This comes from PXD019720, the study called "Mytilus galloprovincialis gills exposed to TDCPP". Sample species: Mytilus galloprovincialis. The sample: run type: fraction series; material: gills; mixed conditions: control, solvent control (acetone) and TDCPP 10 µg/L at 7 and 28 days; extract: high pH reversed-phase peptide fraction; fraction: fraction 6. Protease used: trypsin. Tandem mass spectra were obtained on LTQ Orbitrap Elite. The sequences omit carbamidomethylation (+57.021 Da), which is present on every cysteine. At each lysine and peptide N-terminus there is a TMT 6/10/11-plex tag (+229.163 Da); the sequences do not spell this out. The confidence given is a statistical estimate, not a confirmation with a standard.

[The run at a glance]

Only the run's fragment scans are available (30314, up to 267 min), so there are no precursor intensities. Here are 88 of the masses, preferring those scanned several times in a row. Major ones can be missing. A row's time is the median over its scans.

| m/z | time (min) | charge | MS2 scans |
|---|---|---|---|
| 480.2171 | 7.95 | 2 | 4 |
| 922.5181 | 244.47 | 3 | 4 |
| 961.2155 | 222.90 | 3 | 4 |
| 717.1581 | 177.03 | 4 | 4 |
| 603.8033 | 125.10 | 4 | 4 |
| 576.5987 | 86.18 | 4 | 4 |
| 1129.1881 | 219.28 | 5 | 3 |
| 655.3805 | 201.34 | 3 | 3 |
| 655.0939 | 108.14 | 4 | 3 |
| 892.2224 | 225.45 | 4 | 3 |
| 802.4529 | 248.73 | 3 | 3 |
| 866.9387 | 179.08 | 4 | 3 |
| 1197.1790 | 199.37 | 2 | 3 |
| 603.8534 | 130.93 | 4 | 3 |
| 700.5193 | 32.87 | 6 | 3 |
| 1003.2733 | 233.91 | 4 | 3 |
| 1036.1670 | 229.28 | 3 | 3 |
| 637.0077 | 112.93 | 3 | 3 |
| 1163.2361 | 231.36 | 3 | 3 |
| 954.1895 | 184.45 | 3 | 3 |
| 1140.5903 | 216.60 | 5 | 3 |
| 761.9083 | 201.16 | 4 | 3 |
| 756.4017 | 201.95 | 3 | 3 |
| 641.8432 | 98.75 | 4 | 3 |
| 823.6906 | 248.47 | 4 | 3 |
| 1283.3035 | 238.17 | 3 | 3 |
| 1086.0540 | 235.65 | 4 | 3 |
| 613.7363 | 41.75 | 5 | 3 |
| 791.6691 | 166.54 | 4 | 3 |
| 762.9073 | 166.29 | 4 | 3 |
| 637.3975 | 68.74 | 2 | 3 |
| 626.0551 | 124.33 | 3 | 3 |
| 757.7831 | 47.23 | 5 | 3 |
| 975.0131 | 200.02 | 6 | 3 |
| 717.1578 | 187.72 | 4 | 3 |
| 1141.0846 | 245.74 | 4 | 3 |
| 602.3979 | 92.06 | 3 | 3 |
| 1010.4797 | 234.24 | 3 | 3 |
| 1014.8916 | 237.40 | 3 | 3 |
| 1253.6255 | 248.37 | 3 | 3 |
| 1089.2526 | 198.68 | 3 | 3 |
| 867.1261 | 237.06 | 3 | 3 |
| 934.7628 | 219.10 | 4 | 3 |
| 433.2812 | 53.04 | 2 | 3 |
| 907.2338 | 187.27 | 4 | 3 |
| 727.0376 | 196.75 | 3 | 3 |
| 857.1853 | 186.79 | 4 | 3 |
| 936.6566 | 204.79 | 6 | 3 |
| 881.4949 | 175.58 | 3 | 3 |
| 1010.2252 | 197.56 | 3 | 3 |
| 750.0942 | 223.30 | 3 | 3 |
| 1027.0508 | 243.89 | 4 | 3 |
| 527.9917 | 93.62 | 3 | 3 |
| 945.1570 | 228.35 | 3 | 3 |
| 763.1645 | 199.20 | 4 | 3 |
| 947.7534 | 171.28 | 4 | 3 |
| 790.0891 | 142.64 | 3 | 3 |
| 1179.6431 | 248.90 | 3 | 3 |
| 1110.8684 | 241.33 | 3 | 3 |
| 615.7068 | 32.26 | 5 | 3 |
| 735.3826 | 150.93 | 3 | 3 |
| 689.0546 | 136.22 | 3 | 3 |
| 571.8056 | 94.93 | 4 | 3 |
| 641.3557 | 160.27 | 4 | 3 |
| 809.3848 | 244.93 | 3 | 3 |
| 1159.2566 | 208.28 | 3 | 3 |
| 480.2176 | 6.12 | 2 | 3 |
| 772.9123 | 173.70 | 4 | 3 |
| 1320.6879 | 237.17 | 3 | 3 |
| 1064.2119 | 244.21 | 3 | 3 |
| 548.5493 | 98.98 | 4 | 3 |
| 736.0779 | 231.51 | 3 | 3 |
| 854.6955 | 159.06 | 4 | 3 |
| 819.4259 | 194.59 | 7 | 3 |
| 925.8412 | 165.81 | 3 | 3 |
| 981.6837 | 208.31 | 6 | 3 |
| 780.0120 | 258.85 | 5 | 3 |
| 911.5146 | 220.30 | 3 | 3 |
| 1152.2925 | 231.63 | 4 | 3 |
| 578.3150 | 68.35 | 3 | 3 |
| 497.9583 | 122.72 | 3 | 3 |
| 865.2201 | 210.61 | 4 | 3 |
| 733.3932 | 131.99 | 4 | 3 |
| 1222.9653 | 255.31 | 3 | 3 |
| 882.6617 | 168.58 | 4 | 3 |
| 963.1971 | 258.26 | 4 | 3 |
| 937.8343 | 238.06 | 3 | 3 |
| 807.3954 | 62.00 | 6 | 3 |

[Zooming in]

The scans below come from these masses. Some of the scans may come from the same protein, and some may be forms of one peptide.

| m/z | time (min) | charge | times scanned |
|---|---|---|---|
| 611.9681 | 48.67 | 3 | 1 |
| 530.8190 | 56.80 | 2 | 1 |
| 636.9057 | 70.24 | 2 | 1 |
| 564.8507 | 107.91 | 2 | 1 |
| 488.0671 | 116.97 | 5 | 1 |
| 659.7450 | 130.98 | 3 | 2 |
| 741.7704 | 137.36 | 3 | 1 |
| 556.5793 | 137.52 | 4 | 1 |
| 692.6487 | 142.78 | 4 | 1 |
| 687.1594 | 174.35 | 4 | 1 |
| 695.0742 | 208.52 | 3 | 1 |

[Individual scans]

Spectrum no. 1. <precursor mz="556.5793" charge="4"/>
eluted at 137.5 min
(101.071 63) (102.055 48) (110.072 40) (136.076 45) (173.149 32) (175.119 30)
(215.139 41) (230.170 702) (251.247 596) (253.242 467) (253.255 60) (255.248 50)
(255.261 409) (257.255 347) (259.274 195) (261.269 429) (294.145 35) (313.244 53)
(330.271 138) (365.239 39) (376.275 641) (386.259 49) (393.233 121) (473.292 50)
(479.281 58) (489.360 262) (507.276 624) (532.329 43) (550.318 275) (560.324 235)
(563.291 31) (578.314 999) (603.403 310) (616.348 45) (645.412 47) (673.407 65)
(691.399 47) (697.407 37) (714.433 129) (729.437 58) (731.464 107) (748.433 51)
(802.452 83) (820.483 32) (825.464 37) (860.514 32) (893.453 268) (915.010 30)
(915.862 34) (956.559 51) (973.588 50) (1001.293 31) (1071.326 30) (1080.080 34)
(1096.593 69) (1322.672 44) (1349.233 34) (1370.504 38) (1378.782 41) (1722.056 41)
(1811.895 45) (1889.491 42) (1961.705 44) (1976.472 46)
Matched peaks: 376.275 = y1 +K | 489.360 = y2 +L | 603.403 = y3 +N | 731.464 = y4 +Q | 973.588 = y6 +LE | 393.233 = b1 +Y | 507.276 = b2 +N | 578.314 = b3 +A | 691.399 = b4 +L | 893.453 = b6 +SD | 714.433 = y4-NH3 | 956.559 = y6-NH3 | 365.239 = a1 | 479.281 = a2 | 550.318 = a3 | 473.292 = int(DK) | 560.324 = int(SDK) | 673.407 = int(LSDK) | 101.071 = imm(Q) | 102.055 = imm(E) | 136.076 = imm(Y) | 230.170 = intact tag
Top candidate: YNALSDKLEQNLK (confidence 0.99)
Protein: Rootletin (MGAL_10B030738, A0A8B6DTX0)

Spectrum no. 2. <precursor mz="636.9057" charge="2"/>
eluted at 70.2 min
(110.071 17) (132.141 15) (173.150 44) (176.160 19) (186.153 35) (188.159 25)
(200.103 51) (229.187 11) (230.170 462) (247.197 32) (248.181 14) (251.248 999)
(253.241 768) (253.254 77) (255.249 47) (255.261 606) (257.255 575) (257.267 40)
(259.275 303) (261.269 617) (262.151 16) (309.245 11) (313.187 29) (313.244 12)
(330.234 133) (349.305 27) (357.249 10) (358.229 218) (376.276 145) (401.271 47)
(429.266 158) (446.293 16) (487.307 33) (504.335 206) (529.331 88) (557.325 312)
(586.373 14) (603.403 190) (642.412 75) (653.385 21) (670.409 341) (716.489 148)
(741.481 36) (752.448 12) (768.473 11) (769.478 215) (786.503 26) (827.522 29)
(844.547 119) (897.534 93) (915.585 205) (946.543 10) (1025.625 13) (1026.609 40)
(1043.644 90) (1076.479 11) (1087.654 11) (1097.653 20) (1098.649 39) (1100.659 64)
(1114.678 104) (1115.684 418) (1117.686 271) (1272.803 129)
Matched peaks: 376.276 = y1 +K | 504.335 = y2 +Q | 603.403 = y3 +V | 716.489 = y4 +L | 844.547 = y5 +Q | 915.585 = y6 +A | 358.229 = b1 +Q | 429.266 = b2 +A | 557.325 = b3 +Q | 670.409 = b4 +L | 769.478 = b5 +V | 897.534 = b6 +Q | 487.307 = y2-NH3 | 586.373 = y3-NH3 | 827.522 = y5-NH3 | 653.385 = b4-NH3 | 752.448 = b5-NH3 | 330.234 = a1 | 401.271 = a2 | 529.331 = a3 | 642.412 = a4 | 741.481 = a5 | 1272.803 = precursor | 313.187 = int(AQL) | 230.170 = intact tag
Top candidate: QAQLVQK (confidence 0.99)
Protein: Rootletin (MGAL_10B030738, A0A8B6DTX0)

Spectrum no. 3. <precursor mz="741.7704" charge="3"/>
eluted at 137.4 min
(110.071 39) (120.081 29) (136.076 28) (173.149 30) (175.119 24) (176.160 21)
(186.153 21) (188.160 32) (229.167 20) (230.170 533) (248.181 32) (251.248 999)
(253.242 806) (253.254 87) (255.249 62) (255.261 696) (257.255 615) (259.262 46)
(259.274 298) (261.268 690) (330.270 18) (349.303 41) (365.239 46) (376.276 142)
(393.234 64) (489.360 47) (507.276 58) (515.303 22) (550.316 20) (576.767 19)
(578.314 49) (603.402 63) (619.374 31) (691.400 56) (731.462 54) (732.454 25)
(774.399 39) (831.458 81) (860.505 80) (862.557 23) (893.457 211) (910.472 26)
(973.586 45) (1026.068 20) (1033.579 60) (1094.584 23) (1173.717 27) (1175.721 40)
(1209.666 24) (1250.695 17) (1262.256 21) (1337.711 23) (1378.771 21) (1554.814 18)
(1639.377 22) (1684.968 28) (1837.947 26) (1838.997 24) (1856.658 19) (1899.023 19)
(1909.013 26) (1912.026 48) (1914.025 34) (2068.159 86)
The same neutral mass as scan 1, in a different charge state and at about the same time. Recurring here: scan 1's b3, b4, b6, y1, y2, y3, y4 and y6.
Matched peaks: 376.276 = y1 +K | 489.360 = y2 +L | 603.402 = y3 +N | 731.462 = y4 +Q | 860.505 = y5 +E | 973.586 = y6 +L | 393.234 = b1 +Y | 507.276 = b2 +N | 578.314 = b3 +A | 691.400 = b4 +L | 893.457 = b6 +SD | 365.239 = a1 | 550.316 = a3 | 136.076 = imm(Y) | 230.170 = intact tag
Top candidate: YNALSDKLEQNLK (confidence 0.90)
Protein: Rootletin (MGAL_10B030738, A0A8B6DTX0)

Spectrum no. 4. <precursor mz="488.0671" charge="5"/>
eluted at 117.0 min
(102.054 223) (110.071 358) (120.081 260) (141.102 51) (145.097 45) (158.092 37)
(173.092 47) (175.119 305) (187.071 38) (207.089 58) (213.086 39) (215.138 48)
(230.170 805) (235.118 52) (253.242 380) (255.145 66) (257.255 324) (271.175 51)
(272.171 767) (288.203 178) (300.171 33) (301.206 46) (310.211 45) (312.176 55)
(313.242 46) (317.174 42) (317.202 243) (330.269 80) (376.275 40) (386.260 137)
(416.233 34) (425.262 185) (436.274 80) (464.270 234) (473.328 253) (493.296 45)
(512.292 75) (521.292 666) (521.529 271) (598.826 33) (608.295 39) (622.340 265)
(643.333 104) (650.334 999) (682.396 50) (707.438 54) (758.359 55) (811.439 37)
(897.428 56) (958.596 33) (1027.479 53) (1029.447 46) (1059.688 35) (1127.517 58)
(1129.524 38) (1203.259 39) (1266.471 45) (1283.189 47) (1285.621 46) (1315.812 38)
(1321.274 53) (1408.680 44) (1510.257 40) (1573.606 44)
Matched peaks: 175.119 = y1 +R | 288.203 = y2 +L | 425.262 = y3 +H | 512.292 = y4 +S | 643.333 = y5 +M | 758.359 = y6 +D | 608.295 = y10^2 | 317.202 = b1 +S | 464.270 = b2 +F | 521.292 = b3 +G | 650.334 = b4 +E | 158.092 = y1-NH3 | 271.175 = y2-NH3 | 897.428 = y7-NH3 | 1127.517 = y9-NH3 | 436.274 = a2 | 493.296 = a3 | 622.340 = a4 | 145.097 = int(TA-CO) | 173.092 = int(TA) | 187.071 = int(GE) | 102.054 = imm(E) | 110.071 = imm(H) | 120.081 = imm(F) | 230.170 = intact tag
Top candidate: SFGELKTATERDMSHLR (confidence 0.99)
Protein: Rootletin (MGAL_10B030738, A0A8B6DTX0)

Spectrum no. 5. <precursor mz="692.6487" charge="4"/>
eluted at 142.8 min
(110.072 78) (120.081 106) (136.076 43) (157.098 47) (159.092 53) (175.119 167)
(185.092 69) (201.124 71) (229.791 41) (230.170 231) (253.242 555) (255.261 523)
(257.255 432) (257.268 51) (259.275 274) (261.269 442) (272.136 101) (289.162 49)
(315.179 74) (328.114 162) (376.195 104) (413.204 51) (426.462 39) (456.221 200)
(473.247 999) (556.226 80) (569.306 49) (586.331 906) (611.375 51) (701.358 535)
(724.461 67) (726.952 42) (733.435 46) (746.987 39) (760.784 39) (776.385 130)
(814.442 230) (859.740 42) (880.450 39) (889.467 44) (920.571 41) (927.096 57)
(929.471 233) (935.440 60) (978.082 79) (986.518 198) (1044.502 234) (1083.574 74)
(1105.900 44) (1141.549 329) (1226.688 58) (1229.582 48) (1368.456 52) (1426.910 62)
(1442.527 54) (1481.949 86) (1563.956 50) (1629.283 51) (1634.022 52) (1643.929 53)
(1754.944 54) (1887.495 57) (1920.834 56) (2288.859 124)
Matched peaks: 175.119 = y1 +R | 289.162 = y2 +N | 376.195 = y3 +S | 473.247 = y4 +P | 586.331 = y5 +I | 701.358 = y6 +D | 814.442 = y7 +I | 929.471 = y8 +D | 1044.502 = y9 +D | 1141.549 = y10 +P | 1426.910 = b8 | 272.136 = y2-NH3 | 456.221 = y4-NH3 | 569.306 = y5-NH3 | 611.375 = b3-NH3 | 724.461 = b4-NH3 | 157.098 = int(SP-CO) | 185.092 = int(SP) | 201.124 = int(LS) | 328.114 = int(PDD) | 413.204 = int(LSPD) | 556.226 = int(PDDID) | 230.170 = intact tag
Top candidate: IREIITKNLSPDDIDIPSNR (confidence 0.99)
Protein: Rootletin (MGAL_10B030738, A0A8B6DTX0)

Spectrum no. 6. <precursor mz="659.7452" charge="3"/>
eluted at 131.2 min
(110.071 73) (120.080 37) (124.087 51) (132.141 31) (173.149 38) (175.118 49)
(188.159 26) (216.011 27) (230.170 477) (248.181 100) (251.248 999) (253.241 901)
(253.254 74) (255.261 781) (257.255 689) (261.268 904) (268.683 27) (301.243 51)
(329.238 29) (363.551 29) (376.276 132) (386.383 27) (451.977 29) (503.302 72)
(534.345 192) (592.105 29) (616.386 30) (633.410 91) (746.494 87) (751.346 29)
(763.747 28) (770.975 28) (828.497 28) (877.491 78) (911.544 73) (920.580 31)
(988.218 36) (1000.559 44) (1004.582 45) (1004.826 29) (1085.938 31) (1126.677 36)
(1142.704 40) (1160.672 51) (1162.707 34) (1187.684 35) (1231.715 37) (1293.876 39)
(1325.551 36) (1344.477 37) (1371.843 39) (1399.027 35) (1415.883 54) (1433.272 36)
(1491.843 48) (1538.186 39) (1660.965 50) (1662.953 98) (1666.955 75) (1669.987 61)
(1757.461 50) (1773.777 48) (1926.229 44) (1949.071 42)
Matched peaks: 376.276 = y1 +K | 534.345 = y3 +GT | 633.410 = y4 +V | 746.494 = y5 +L | 1004.582 = y7 +EE | 329.238 = b1 +V | 503.302 = b3 +SS | 616.386 = b4 +I | 1231.715 = b7 +KEE | 301.243 = a1 | 230.170 = intact tag
Top candidate: VSSIKEELVGTK (confidence 0.90)
Protein: Rootletin (MGAL_10B030738, A0A8B6DTX0)

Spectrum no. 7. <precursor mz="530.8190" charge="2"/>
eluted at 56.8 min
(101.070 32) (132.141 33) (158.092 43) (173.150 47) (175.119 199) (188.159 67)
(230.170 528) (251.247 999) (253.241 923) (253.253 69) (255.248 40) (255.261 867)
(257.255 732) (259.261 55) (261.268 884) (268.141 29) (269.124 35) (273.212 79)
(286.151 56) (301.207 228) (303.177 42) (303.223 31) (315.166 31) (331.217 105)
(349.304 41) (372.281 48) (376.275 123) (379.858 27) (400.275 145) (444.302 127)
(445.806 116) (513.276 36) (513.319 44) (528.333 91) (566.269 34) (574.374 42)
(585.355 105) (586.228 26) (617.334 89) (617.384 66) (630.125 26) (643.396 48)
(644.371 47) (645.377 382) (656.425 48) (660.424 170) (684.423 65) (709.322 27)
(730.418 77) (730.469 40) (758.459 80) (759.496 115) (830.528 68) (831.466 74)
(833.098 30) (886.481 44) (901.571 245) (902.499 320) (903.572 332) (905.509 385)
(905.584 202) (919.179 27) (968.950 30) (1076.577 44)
Matched peaks: 175.119 = y1 +R | 303.177 = y2 +Q | 617.334 = y5 +SNL | 730.418 = y6 +I | 331.217 = b1 +T | 444.302 = b2 +I | 645.377 = b4 +SN | 758.459 = b5 +L | 158.092 = y1-NH3 | 286.151 = y2-NH3 | 513.276 = y4-NH3 | 513.319 = b3-H2O | 303.223 = a1 | 617.384 = a4 | 730.469 = a5 | 101.070 = imm(Q) | 230.170 = intact tag
Top candidate: TISNLQR (confidence 0.90)
Protein: Rootletin (MGAL_10B030738, A0A8B6DTX0)

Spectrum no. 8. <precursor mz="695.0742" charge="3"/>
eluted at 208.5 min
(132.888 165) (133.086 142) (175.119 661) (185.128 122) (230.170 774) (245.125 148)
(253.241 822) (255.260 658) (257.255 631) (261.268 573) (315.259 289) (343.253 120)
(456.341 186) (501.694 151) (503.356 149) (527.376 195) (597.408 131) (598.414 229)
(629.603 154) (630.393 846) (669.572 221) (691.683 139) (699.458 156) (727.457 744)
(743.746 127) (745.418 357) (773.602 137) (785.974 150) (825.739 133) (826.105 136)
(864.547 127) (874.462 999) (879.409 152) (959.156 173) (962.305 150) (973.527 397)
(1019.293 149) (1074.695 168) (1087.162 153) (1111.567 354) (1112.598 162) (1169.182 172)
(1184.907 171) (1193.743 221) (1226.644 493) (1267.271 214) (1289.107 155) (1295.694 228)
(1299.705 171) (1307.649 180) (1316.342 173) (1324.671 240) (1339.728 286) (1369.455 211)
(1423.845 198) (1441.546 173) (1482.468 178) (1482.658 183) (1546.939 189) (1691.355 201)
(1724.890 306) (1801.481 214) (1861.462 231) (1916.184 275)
Matched peaks: 175.119 = y1 +R | 630.393 = y6 | 745.418 = y7 +D | 874.462 = y8 +E | 973.527 = y9 +V | 343.253 = b1 +I | 456.341 = b2 +L | 527.376 = b3 +A | 598.414 = b4 +A | 727.457 = b5 +E | 245.125 = y2-NH3 | 1112.598 = y10-NH3 | 1226.644 = y11-NH3 | 1339.728 = y12-NH3 | 315.259 = a1 | 699.458 = a5 | 230.170 = intact tag
Top candidate: ILAAELNRVEDLLAASR (confidence 0.99)
Protein: Rootletin (MGAL_10B030738, A0A8B6DTX0)

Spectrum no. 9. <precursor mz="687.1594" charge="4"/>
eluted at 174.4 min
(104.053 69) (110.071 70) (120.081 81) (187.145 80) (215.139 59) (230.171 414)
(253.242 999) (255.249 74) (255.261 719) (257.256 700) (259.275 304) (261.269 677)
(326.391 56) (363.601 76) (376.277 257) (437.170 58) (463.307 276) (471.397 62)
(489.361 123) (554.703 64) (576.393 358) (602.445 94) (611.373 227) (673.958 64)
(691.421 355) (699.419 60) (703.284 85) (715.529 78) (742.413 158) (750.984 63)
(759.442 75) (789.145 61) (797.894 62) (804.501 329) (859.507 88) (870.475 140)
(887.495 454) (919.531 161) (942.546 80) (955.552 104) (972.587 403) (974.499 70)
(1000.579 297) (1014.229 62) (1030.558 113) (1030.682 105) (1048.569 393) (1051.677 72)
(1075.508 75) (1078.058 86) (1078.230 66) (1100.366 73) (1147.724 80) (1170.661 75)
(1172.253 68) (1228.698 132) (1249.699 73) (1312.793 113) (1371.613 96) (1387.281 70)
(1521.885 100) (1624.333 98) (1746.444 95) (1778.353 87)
Matched peaks: 376.277 = y1 +K | 463.307 = y2 +S | 576.393 = y3 +L | 691.421 = y4 +D | 804.501 = y5 +L | 919.531 = y6 +D | 1048.569 = y7 +E | 759.442 = b4 | 887.495 = b5 +Q | 1000.579 = b6 +I | 1030.558 = y7-H2O | 611.373 = b3-NH3 | 742.413 = b4-NH3 | 870.475 = b5-NH3 | 859.507 = a5 | 972.587 = a6 | 104.053 = imm(M) | 230.171 = intact tag
Top candidate: RLEMQIINLKEDLDLSK (confidence 0.99)
Protein: Rootletin (MGAL_10B030738, A0A8B6DTX0)

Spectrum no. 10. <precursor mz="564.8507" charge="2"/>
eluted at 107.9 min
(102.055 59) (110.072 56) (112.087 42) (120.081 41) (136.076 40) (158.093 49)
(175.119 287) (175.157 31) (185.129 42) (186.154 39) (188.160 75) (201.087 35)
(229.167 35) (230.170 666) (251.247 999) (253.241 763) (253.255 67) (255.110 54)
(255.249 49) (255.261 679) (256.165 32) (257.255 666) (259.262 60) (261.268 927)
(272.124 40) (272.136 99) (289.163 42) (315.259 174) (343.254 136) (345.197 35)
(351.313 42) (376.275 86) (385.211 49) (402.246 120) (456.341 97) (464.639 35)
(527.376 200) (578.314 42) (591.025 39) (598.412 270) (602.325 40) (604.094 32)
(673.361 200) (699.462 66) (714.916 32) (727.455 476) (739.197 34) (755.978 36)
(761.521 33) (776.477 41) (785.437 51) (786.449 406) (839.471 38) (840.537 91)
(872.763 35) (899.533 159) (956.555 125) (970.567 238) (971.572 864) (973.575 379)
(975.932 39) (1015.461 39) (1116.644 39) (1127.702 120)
Compared with scan 8, the neutral mass is about 954.51 Da lighter. Shared peaks include that scan's b1, b2, b3, b4, b5 and y1.
Matched peaks: 175.119 = y1 +R | 289.163 = y2 +N | 402.246 = y3 +L | 602.325 = y5 +AE | 673.361 = y6 +A | 786.449 = y7 +L | 343.254 = b1 +I | 456.341 = b2 +L | 527.376 = b3 +A | 598.412 = b4 +A | 727.455 = b5 +E | 840.537 = b6 +L | 158.093 = y1-NH3 | 272.136 = y2-NH3 | 385.211 = y7-NH3^2 | 315.259 = a1 | 699.462 = a5 | 256.165 = int(LAA) | 272.124 = int(AAE) | 102.055 = imm(E) | 112.087 = imm(R-NH3) | 230.170 = intact tag
Top candidate: ILAAELNR (confidence 0.99)
Protein: Rootletin (MGAL_10B030738, A0A8B6DTX0)

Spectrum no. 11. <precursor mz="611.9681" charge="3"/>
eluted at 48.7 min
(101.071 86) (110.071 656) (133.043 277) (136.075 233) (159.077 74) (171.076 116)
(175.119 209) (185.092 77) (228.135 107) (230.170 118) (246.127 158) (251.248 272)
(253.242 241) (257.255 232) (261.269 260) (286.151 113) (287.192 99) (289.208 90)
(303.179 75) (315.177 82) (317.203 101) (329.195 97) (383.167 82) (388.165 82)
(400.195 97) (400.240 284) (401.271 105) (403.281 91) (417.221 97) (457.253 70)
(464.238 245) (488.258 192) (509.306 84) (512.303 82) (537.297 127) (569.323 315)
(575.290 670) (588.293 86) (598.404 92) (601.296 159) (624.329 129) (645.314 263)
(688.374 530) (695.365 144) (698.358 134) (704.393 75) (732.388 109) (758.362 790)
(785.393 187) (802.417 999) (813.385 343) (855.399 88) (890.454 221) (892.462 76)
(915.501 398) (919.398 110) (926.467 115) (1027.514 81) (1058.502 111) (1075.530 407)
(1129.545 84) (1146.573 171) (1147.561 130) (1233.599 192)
Matched peaks: 175.119 = y1 +R | 303.179 = y2 +Q | 417.221 = y3 +N | 488.258 = y4 +A | 575.290 = y5 +S | 688.374 = y6 +L | 802.417 = y7 +N | 915.501 = y8 +L | 1075.530 = y9 +C | 1146.573 = y10 +A | 1233.599 = y11 +S | 317.203 = b1 +S | 464.238 = b2 +M[Oxidation] | 601.296 = b3 +H | 919.398 = b6 +SAC | 286.151 = y2-NH3 | 400.195 = y3-NH3 | 785.393 = y7-NH3 | 1058.502 = y9-NH3 | 1129.545 = y10-NH3 | 400.240 = b2-CH4SO | 537.297 = b3-CH4SO | 624.329 = b4-CH4SO | 695.365 = b5-CH4SO | 855.399 = b6-CH4SO | 289.208 = a1 | 159.077 = int(SA) | 228.135 = int(LN) | 388.165 = int(CLN) | 101.071 = imm(Q) | 110.071 = imm(H) | 133.043 = imm(C(cam)) | 230.170 = intact tag
Top candidate: SM[Oxidation]HSACLNLSANQR (confidence 0.99)
Protein: Rootletin (MGAL_10B030738, A0A8B6DTX0)

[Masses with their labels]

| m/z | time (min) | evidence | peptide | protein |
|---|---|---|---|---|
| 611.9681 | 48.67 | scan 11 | SM[Oxidation]HSACLNLSANQR | Rootletin (A0A8B6DTX0) |
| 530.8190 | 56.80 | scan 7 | TISNLQR | Rootletin (A0A8B6DTX0) |
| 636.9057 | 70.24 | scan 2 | QAQLVQK | Rootletin (A0A8B6DTX0) |
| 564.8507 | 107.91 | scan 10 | ILAAELNR | Rootletin (A0A8B6DTX0) |
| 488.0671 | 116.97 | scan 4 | SFGELKTATERDMSHLR | Rootletin (A0A8B6DTX0) |
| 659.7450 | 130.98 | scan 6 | VSSIKEELVGTK | Rootletin (A0A8B6DTX0) |
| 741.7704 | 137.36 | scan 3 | YNALSDKLEQNLK | Rootletin (A0A8B6DTX0) |
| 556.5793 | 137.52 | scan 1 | YNALSDKLEQNLK | Rootletin (A0A8B6DTX0) |
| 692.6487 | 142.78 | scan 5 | IREIITKNLSPDDIDIPSNR | Rootletin (A0A8B6DTX0) |
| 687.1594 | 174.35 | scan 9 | RLEMQIINLKEDLDLSK | Rootletin (A0A8B6DTX0) |
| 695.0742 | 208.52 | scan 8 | ILAAELNRVEDLLAASR | Rootletin (A0A8B6DTX0) |

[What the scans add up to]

- Scans 1, 2, 3, 4, 5, 6, 7, 8, 9, 10 and 11: 10 peptides of Rootletin (MGAL_10B030738, A0A8B6DTX0). These scans cover residues 76-95, 110-126, 136-148, 193-199, 347-363, 372-385, 454-460, 604-620 and 714-725 of its 1630 residues.